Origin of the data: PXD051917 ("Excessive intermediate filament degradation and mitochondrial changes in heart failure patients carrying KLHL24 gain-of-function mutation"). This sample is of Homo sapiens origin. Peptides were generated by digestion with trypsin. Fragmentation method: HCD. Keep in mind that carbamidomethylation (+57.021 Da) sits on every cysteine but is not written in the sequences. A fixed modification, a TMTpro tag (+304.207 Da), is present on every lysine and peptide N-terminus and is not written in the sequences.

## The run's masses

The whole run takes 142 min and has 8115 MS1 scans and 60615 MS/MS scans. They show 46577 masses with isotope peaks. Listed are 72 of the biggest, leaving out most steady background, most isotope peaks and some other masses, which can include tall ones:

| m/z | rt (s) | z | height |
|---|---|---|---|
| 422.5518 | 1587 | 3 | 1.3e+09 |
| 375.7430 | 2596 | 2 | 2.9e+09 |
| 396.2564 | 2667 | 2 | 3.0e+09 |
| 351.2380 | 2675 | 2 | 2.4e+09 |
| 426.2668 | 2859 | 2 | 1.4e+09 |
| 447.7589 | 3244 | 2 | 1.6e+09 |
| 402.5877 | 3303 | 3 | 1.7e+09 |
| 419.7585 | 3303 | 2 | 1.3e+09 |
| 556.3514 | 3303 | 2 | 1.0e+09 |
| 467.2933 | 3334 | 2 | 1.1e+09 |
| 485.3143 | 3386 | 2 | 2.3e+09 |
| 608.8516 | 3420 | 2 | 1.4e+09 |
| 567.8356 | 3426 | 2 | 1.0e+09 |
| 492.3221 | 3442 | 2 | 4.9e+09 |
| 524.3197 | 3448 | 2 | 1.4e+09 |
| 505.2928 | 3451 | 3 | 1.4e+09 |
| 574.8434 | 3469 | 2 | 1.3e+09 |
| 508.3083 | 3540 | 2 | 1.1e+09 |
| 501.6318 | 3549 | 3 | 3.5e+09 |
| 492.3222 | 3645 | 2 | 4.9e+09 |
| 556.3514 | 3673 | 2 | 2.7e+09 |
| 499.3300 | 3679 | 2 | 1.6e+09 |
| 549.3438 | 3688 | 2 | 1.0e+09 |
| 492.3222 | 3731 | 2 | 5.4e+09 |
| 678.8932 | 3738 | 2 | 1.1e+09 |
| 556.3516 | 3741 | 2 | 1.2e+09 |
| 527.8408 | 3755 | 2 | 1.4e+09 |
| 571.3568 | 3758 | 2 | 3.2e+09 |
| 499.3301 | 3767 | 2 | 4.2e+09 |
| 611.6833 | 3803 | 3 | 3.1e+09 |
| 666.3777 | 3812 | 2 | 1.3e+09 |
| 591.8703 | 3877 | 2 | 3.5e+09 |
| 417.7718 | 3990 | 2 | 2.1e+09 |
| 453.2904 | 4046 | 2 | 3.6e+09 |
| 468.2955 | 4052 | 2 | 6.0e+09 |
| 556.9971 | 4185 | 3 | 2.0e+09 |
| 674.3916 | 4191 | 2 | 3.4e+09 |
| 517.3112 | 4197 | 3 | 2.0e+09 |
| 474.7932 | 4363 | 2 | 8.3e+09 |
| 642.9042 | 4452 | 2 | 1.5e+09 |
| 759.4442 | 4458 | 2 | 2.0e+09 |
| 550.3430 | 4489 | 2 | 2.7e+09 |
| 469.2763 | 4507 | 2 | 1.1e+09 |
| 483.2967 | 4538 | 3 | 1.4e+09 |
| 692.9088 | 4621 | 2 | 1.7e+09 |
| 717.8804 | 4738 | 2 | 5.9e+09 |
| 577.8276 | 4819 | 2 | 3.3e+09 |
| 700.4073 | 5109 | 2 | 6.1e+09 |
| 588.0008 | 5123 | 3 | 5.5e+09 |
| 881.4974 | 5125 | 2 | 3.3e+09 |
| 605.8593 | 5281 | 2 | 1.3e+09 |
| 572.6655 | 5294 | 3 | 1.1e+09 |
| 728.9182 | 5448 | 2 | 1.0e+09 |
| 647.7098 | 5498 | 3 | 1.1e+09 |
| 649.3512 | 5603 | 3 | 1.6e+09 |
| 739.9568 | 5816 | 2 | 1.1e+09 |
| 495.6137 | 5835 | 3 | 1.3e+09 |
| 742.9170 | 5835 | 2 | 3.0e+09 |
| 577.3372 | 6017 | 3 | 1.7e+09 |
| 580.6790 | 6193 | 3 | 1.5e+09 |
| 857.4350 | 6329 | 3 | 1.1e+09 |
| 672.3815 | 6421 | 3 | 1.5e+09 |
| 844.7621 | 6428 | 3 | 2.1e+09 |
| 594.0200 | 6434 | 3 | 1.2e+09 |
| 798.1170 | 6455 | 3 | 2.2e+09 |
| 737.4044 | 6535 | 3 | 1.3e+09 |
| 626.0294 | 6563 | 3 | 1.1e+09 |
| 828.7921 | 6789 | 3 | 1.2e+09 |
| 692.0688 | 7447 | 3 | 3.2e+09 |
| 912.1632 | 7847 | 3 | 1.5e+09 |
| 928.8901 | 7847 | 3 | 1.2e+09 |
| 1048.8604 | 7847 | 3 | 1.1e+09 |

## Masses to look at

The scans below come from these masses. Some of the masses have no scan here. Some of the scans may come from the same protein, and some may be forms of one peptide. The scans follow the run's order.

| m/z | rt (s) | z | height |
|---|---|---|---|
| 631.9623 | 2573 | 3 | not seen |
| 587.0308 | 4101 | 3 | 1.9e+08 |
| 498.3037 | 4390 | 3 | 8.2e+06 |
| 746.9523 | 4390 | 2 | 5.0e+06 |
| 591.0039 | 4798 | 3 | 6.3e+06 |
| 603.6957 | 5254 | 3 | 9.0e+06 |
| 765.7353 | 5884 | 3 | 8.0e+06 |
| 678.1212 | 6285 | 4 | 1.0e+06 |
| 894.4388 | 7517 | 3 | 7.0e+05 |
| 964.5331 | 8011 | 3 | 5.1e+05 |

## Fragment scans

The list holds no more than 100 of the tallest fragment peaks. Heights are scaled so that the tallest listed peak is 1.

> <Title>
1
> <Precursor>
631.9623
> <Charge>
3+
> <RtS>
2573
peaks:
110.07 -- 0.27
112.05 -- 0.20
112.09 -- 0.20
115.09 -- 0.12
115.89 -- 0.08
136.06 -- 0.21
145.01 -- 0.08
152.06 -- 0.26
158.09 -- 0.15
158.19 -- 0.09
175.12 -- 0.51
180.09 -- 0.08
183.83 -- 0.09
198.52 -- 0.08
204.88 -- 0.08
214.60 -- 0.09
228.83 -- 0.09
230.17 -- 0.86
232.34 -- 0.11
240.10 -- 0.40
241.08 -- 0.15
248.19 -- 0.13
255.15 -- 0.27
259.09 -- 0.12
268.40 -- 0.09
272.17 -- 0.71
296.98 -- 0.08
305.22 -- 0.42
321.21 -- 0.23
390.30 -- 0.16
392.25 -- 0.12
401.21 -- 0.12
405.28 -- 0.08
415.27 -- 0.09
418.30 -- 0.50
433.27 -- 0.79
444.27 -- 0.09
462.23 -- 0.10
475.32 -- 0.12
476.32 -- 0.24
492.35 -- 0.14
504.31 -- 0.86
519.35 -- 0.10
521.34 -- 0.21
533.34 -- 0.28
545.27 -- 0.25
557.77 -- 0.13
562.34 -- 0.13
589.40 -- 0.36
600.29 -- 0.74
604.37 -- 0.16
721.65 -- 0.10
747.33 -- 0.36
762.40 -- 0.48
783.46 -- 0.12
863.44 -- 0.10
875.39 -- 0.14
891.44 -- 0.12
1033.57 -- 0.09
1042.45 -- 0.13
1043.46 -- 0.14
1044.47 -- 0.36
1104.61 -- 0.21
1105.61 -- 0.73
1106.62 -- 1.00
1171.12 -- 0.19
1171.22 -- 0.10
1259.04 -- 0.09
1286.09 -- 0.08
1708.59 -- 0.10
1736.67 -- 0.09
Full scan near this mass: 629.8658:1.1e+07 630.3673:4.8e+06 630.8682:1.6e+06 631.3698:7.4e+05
Fragment annotation:
imm. R-NH3 112.09
y(1)-NH3 158.09
y(1) 175.12
y(2)-NH3 255.15
y(2) 272.17
whole tag 305.22
y(3) 401.21
b(2)-H2O 415.27
b(2) 433.27
a(3) 476.32
b(3) 504.31
y(5) 545.27
y(7) 747.33
b(5) 762.40
a(6) 863.44
y(8) 875.39
b(6) 891.44
Assignment: GAAEEEQQDSGSEPR (secure, 99%)
Source protein: Probable ATP-dependent RNA helicase DDX41 (DDX41, Q9UJV9)

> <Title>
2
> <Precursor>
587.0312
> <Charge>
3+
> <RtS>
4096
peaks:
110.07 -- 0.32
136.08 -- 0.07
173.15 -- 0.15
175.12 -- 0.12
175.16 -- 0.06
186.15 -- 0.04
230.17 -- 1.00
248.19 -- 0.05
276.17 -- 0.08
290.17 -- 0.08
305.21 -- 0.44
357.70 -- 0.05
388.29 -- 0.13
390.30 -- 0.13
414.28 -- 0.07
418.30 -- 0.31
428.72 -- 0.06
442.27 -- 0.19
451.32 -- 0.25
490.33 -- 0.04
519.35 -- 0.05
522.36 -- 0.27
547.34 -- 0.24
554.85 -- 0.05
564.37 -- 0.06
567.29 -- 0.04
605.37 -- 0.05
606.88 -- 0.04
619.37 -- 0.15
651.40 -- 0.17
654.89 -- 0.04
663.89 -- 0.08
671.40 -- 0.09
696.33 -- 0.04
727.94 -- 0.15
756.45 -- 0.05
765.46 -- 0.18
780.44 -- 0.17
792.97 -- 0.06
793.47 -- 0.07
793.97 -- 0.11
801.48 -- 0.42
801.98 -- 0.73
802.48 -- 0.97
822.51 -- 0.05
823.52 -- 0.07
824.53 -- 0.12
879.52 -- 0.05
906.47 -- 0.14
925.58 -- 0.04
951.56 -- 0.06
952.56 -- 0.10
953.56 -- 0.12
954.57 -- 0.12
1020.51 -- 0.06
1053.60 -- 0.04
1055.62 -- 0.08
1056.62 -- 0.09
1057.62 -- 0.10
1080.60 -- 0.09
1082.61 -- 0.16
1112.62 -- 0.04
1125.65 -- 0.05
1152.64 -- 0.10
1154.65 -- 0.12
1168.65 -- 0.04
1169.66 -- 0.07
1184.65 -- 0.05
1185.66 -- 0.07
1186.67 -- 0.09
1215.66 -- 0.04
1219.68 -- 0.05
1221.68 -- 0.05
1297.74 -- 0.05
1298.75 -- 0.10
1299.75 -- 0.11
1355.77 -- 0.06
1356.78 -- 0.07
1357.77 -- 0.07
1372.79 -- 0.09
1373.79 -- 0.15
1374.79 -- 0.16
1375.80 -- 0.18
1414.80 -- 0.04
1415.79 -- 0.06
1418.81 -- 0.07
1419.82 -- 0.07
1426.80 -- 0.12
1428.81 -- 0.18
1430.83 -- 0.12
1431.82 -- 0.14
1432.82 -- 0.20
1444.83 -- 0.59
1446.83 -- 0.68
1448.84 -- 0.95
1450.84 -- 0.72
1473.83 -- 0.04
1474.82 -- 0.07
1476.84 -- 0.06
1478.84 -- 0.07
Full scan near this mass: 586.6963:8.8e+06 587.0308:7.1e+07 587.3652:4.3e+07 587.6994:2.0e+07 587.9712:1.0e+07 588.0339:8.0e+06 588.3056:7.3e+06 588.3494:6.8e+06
Fragment annotation:
whole tag 305.21
a(1) 390.30
b(1) 418.30
y(1) 451.32
b(3)^2 490.33
a(2) 519.35
y(2) 522.36
b(2) 547.34
b(4)^2 554.85
y(5)^2 606.88
b(5)^2 619.37
y(3) 651.40
b(6)^2 654.89
y(6)^2 671.40
y(4) 780.44
Assignment: LEKEEAK (probable, 90%)
Source protein: cAMP-dependent protein kinase type I-alpha regulatory subunit (PRKAR1A, P10644)
Probably mixed in: HHYNPLESASFR, 3+, precursor 587.97. Ions: y(1) 175.12, y(5) 567.29, y(6) 696.33, y(8) 906.47, y(9) 1020.51

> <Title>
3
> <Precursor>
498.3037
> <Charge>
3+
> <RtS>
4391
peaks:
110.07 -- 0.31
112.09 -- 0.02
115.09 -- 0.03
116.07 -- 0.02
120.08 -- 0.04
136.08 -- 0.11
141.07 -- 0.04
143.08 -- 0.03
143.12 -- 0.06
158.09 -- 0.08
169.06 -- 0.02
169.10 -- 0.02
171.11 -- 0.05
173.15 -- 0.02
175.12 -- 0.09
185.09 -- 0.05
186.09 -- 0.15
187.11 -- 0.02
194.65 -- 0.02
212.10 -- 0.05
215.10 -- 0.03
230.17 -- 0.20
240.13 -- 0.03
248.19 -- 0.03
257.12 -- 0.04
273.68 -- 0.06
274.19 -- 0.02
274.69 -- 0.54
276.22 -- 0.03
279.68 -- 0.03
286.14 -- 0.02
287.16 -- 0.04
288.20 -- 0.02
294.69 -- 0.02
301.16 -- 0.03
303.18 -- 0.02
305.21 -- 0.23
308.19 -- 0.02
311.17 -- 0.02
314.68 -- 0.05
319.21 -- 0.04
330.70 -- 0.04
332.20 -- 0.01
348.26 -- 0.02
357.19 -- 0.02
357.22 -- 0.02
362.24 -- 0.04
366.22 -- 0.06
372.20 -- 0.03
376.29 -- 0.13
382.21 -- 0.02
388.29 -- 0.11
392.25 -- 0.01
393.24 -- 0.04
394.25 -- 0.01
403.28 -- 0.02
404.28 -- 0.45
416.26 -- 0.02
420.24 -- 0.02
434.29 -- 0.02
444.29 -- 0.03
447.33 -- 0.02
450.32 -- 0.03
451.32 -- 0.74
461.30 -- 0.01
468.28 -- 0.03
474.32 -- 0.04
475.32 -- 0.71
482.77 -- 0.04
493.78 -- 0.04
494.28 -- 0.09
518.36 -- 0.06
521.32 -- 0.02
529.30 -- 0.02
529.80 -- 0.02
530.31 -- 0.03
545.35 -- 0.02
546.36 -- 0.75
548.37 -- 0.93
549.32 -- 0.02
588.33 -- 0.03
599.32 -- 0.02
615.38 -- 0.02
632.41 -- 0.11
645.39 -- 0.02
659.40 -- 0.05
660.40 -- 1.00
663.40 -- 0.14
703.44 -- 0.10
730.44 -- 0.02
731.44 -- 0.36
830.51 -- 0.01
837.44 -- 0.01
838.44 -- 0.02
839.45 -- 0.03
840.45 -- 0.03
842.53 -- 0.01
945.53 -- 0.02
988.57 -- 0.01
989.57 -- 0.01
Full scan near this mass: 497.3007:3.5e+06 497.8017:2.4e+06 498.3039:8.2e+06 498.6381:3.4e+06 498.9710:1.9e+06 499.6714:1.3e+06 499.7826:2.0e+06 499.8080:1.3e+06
Fragment annotation:
internal AA-CO 115.09
internal AA 143.08
internal AV-CO 143.12
internal AN-CO 158.09
internal AV 171.11
internal AN 186.09
internal VD-CO 187.11
internal VD 215.10
internal AAN 257.12
y(2)^2 274.69
internal AVD 286.14
whole tag 305.21
y(3)^2 332.20
a(1) 376.29
b(1) 404.28
y(1)-NH3 434.29
a(2) 447.33
y(1) 451.32
b(2) 475.32
a(3) 518.36
b(3) 546.36
y(2) 548.37
a(4) 632.41
y(3)-H2O 645.39
b(4) 660.40
y(3) 663.40
a(5) 703.44
b(5) 731.44
b(6) 830.51
b(7) 945.53
Assignment: VAANAVDPK (secure, 99%)
Source protein: Cdc42-interacting protein 4 (TRIP10, Q15642)

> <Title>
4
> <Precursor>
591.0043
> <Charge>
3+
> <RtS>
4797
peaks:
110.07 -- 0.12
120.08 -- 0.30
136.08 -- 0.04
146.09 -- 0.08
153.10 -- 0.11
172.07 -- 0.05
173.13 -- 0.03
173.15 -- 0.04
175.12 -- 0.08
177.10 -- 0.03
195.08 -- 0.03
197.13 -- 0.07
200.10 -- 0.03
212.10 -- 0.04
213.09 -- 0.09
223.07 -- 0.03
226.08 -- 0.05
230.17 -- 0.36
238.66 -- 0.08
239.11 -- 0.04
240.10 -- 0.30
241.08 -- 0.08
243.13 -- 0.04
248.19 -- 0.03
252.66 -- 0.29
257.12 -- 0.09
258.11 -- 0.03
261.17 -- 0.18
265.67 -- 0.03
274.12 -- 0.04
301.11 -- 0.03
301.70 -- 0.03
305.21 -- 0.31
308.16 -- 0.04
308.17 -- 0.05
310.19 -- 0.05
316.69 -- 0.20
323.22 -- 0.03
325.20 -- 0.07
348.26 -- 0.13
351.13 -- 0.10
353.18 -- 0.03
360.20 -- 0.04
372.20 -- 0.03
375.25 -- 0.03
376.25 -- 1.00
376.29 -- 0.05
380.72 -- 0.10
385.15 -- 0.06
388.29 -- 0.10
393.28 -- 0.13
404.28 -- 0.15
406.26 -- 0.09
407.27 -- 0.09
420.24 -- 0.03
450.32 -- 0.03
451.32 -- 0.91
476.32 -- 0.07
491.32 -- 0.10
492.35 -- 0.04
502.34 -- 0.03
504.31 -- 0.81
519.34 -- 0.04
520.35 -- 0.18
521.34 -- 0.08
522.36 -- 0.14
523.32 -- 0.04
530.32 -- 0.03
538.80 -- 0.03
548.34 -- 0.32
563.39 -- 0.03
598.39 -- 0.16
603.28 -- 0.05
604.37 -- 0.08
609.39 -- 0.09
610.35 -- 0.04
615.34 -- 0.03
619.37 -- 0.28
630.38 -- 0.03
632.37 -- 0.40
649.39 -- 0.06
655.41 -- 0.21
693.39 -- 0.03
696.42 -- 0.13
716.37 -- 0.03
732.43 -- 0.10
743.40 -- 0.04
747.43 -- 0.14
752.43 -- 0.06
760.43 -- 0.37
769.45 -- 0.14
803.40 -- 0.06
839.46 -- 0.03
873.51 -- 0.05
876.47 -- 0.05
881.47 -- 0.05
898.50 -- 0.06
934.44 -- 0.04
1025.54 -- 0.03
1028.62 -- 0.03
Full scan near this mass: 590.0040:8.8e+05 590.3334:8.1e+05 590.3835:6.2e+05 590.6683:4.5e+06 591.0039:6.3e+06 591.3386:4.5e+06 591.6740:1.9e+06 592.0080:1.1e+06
Fragment annotation:
imm. F 120.08
internal NG 172.07
internal LE 243.13
internal QQ 257.12
internal ENG 301.11
whole tag 305.21
a(1) 348.26
b(1) 376.25
y(1) 451.32
a(2) 476.32
b(2) 504.31
y(2) 598.39
a(3) 604.37
b(3)-NH3 615.34
b(3) 632.37
y(3) 655.41
a(4) 732.43
b(4)-NH3 743.40
y(4)-NH3 752.43
b(4) 760.43
y(4) 769.45
b(5) 873.51
y(5)-NH3 881.47
y(5) 898.50
Assignment: AQQQLENGFK (secure, 99%)
Source protein: Cdc42-interacting protein 4 (TRIP10, Q15642)
Probably mixed in: AFSTQMSINEGQR, 3+, precursor 591.64. Ions: y(1) 175.12, y(3) 360.20, b(2) 523.32, y(5) 603.28, b(3) 610.35, y(6) 716.37, y(7) 803.40, b(5) 839.46, y(8) 934.44

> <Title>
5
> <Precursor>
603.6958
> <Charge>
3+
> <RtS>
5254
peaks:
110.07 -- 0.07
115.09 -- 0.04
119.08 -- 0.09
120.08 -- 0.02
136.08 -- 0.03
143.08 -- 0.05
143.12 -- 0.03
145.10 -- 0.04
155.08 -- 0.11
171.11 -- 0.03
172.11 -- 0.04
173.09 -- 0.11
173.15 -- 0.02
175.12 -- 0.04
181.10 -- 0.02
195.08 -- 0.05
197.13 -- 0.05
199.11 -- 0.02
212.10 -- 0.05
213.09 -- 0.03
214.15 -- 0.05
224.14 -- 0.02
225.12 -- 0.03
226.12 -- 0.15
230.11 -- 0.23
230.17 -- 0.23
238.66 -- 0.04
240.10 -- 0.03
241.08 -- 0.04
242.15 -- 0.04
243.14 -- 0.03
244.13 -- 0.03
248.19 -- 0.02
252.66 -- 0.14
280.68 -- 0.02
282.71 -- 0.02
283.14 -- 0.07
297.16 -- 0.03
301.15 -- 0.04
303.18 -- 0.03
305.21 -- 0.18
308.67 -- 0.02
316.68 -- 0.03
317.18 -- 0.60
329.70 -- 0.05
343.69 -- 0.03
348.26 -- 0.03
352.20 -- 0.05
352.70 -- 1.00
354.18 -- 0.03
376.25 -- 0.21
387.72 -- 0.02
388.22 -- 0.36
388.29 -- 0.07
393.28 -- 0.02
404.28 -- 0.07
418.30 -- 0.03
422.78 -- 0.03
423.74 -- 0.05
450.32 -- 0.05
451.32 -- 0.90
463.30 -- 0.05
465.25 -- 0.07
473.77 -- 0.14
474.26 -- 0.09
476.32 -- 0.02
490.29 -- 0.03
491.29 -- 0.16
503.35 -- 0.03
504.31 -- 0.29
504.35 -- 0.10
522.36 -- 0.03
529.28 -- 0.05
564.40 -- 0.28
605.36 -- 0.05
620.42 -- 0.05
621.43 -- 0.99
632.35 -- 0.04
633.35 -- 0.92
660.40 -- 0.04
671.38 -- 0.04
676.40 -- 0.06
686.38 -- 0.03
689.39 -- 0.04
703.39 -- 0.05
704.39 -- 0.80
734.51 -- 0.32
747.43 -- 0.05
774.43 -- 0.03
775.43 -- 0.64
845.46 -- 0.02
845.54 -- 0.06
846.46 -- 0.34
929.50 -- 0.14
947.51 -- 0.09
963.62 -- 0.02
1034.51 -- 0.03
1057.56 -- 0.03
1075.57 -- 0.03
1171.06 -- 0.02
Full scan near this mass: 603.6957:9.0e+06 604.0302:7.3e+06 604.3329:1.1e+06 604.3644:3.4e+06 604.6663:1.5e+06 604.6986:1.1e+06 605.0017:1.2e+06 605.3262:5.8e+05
Fragment annotation:
internal AA-CO 115.09
internal AA 143.08
internal LG-CO 143.12
internal AT-CO 145.10
internal AT-H2O 155.08
internal LG 171.11
internal AT 173.09
internal TQ-H2O 212.10
internal QL-CO 214.15
internal AAT-H2O 226.12
internal TQ 230.11
internal QL 242.15
internal AAT 244.13
y(2)^2 282.71
internal ATQ-H2O 283.14
internal ATQ 301.15
whole tag 305.21
a(1) 348.26
b(1) 376.25
y(1) 451.32
a(2) 476.32
b(2) 504.31
y(2) 564.40
a(3) 605.36
y(3) 621.43
b(3) 633.35
a(4) 676.40
b(4)-H2O 686.38
b(4) 704.39
y(4) 734.51
a(5) 747.43
b(5) 775.43
y(5)-NH3 845.54
b(6) 846.46
b(7)-H2O 929.50
b(7) 947.51
y(6) 963.62
b(8)-H2O 1057.56
b(8) 1075.57
Assignment: AQEAAATQLGLK (secure, 99%)
Source protein: Protoporphyrinogen oxidase (PPOX, P50336)

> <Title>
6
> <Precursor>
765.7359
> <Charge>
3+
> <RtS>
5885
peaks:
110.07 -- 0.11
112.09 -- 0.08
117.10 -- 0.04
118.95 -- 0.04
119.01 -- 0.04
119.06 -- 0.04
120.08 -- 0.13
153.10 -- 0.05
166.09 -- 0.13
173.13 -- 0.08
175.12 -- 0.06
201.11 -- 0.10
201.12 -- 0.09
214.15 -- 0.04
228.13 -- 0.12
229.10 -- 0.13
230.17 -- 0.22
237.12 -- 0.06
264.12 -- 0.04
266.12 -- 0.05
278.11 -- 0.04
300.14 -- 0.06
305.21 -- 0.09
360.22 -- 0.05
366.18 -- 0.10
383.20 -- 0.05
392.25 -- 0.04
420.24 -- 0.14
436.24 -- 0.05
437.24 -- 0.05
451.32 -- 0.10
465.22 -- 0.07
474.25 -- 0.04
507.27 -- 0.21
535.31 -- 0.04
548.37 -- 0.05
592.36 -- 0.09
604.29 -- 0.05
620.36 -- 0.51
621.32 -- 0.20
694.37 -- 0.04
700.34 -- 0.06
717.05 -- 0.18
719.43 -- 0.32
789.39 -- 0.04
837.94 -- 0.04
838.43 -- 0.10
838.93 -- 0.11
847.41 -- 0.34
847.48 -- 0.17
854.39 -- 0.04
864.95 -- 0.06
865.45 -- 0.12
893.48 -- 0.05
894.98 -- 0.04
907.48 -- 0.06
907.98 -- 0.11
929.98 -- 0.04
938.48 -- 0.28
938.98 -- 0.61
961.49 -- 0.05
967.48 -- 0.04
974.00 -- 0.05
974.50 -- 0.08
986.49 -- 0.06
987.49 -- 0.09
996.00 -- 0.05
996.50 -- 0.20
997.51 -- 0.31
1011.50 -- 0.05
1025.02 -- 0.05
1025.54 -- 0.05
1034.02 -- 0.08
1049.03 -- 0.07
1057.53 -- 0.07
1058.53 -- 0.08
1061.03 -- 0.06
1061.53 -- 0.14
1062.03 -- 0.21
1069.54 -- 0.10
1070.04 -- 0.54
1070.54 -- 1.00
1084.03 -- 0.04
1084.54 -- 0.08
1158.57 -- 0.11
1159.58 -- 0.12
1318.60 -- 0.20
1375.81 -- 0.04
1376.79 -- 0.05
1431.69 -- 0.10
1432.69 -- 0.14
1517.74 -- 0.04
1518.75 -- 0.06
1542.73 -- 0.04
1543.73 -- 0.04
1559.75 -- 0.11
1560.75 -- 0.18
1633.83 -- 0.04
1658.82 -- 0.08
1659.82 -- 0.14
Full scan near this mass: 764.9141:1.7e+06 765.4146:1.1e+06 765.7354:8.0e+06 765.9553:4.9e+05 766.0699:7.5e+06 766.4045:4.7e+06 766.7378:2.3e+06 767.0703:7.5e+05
Fragment annotation:
imm. R-NH3 112.09
imm. F 120.08
y(1) 166.09
y(2) 237.12
internal PMA 300.14
whole tag 305.21
internal RPE 383.20
a(1) 392.25
b(1) 420.24
y(4) 465.22
b(2) 507.27
a(3) 592.36
y(5)-NH3 604.29
b(3) 620.36
y(5) 621.32
b(4) 719.43
b(12)^2 837.94
y(7) 847.41
b(5) 847.48
b(13)-NH3^2 907.48
b(13)-NH3^2+i 907.98
y(16)-NH3^2 929.98
y(16)^2 938.48
y(16)^2+i 938.98
y(8)-NH3 986.49
y(9)-NH3 1057.53
y(9)-NH3+i 1058.53
y(10)-NH3 1158.57
y(10)-NH3+i 1159.58
y(11)-NH3 1318.60
y(12)-NH3 1431.69
y(12)-NH3+i 1432.69
y(13)-NH3 1559.75
y(13)-NH3+i 1560.75
y(14)-NH3 1658.82
y(14)-NH3+i 1659.82
Assignment: DSIVQLCTARPERPMAF (secure, 99%)
Source protein: cAMP-dependent protein kinase type I-alpha regulatory subunit (PRKAR1A, P10644)

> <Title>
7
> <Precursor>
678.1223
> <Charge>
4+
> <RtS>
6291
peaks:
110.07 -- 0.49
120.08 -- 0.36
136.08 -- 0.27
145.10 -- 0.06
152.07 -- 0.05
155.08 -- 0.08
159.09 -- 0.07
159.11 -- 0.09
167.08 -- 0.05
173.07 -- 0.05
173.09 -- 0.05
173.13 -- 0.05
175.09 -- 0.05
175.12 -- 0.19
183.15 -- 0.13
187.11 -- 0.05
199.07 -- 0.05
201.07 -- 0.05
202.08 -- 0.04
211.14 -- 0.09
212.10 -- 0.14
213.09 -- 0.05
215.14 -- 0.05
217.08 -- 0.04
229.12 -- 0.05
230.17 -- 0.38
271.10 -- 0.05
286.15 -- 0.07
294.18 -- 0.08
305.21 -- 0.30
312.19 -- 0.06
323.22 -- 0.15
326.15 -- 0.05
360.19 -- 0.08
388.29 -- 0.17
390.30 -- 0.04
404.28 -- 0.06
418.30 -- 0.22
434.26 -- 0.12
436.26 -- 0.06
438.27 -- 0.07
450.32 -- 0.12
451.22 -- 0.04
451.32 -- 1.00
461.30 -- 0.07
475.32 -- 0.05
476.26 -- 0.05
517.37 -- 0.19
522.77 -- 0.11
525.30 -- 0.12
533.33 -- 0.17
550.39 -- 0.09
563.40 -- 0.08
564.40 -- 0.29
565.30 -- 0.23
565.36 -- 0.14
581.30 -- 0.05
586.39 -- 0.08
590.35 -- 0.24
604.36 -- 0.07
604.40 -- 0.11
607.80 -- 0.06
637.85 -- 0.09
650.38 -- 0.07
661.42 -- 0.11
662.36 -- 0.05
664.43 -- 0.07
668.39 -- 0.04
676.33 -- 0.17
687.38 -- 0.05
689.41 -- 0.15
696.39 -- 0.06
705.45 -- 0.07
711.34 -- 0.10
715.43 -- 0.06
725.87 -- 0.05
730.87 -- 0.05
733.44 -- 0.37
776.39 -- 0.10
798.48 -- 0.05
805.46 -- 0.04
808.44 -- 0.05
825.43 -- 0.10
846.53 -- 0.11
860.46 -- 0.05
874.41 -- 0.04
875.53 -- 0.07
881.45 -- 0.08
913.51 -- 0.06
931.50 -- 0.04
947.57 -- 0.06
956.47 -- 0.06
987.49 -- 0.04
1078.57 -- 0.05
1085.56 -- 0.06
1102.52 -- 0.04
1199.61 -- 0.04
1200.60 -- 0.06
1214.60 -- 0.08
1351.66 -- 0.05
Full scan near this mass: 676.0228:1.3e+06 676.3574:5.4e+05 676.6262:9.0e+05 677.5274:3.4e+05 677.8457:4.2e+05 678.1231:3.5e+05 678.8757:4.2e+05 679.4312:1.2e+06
Fragment annotation: no ion series assigned
Assignment: not identified

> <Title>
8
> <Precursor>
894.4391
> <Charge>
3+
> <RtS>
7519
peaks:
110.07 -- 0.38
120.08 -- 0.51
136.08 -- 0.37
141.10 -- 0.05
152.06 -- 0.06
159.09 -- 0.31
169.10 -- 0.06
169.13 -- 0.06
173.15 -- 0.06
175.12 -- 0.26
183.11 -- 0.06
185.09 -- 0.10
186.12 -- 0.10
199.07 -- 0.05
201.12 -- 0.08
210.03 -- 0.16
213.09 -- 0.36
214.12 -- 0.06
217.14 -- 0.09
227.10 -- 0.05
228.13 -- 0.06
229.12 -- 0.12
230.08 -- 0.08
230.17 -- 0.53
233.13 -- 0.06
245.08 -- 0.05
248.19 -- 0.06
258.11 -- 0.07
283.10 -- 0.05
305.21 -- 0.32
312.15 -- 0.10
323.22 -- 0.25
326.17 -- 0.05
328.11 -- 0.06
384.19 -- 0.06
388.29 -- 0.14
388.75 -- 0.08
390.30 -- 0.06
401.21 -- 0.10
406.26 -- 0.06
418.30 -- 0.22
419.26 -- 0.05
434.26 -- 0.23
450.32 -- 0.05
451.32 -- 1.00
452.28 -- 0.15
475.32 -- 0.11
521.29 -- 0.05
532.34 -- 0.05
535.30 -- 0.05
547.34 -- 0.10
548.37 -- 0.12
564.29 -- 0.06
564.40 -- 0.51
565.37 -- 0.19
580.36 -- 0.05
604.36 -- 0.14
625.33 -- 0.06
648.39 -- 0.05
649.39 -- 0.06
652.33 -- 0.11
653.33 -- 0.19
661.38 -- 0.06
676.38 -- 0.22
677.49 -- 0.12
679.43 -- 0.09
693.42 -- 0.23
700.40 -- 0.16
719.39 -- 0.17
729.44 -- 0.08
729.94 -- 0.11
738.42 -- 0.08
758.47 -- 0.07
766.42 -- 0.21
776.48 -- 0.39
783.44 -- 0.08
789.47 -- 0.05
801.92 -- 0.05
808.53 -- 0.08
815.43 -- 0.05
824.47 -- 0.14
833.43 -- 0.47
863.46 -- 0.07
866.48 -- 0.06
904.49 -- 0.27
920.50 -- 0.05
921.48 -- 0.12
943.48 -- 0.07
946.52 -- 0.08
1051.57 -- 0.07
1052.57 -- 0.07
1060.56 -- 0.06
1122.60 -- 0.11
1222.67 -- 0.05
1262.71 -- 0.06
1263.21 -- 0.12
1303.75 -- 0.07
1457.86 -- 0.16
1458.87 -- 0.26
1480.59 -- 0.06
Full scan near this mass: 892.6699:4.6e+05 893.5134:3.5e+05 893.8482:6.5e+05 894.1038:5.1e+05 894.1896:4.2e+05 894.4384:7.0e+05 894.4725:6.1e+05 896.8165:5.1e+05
Fragment annotation: no ion series assigned
Assignment: no confident match

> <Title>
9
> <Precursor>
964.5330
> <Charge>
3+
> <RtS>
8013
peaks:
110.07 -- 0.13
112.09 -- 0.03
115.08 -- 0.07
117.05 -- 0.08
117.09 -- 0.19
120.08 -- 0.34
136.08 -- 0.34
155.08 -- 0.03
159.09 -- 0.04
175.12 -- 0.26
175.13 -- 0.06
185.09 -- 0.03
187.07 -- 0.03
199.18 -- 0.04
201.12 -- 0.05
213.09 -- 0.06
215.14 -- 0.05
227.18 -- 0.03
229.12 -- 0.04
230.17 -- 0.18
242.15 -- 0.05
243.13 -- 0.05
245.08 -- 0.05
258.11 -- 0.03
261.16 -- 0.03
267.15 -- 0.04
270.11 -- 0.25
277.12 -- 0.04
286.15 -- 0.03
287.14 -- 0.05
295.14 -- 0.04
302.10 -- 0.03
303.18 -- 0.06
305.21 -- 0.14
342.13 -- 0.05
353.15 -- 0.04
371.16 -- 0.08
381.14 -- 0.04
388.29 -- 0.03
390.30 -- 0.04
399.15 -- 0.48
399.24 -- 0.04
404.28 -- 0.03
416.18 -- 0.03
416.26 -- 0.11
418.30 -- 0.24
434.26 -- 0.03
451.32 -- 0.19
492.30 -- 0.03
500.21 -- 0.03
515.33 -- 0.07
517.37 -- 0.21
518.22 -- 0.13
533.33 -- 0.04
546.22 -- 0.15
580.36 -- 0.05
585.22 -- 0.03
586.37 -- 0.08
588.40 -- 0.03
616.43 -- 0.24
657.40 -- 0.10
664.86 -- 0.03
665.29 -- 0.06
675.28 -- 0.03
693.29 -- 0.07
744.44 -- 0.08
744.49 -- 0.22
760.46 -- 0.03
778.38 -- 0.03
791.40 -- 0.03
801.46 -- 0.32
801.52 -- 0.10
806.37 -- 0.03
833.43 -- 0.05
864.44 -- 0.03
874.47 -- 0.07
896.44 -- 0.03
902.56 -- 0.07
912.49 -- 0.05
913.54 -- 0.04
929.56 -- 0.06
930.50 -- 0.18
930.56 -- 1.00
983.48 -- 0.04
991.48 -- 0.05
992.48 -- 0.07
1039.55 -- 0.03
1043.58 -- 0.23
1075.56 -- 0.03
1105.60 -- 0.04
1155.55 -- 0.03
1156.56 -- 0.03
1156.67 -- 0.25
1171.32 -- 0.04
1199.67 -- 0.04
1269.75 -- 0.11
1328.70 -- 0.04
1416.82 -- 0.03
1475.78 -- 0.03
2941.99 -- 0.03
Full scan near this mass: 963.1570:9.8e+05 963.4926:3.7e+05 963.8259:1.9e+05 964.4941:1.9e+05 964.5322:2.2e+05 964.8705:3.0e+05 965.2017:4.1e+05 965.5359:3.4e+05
Fragment annotation:
imm. R-NH3 112.09
imm. F 120.08
internal PG 155.08
y(1) 175.12
internal GE 187.07
internal II-CO 199.18
internal LE-CO 215.14
internal II 227.18
internal LQ 242.15
internal LE 243.13
internal DE 245.08
internal FI 261.16
internal FF-CO 267.15
internal PGD 270.11
internal EF 277.12
y(2)-NH3 286.15
internal GSAA 287.14
internal FF 295.14
internal GDE 302.10
y(2) 303.18
whole tag 305.21
a(1) 390.30
internal EPGD 399.15
y(3)-NH3 399.24
y(3) 416.26
b(1) 418.30
y(4) 515.33
b(2) 517.37
internal PGDEF 546.22
y(5) 586.37
b(3) 616.43
y(6) 657.40
internal PGDEFF 693.29
y(7) 744.44
b(4) 744.49
y(8) 801.46
b(5) 801.52
a(6) 902.56
y(9)-H2O 912.49
b(6)-NH3 913.54
y(9) 930.50
b(6) 930.56
y(10) 1043.58
y(11) 1156.67
b(9) 1199.67
y(12) 1269.75
b(10) 1328.70
y(13) 1416.82
b(11) 1475.78
Assignment: IVVQGEPGDEFFIILEGSAAVLQR (secure, 99%)
Source protein: cAMP-dependent protein kinase type I-alpha regulatory subunit (PRKAR1A, P10644)

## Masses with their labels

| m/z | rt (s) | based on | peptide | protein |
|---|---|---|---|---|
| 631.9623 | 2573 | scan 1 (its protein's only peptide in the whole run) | GAAEEEQQDSGSEPR | DDX41 (rests on one peptide) |
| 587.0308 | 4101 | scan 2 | LEKEEAK | PRKAR1A |
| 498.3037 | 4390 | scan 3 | VAANAVDPK | TRIP10 |
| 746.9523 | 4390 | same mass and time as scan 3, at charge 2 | VAANAVDPK | TRIP10 |
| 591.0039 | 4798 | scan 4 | AQQQLENGFK | TRIP10 |
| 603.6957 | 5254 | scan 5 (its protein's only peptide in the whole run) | AQEAAATQLGLK | PPOX (rests on one peptide) |
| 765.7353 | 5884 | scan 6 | DSIVQLCTARPERPMAF | PRKAR1A |
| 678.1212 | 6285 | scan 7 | no label | - |
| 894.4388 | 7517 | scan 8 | no label | - |
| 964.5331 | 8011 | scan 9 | IVVQGEPGDEFFIILEGSAAVLQR | PRKAR1A |

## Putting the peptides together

- Scans 2, 6 and 9: 3 peptides of cAMP-dependent protein kinase type I-alpha regulatory subunit (PRKAR1A, P10644). These scans cover residues 33-49, 57-63 and 282-305 of its 381 residues.
- Scans 3 and 4: 2 peptides of Cdc42-interacting protein 4 (TRIP10, Q15642). These scans cover residues 123-132 and 254-262 of its 601 residues.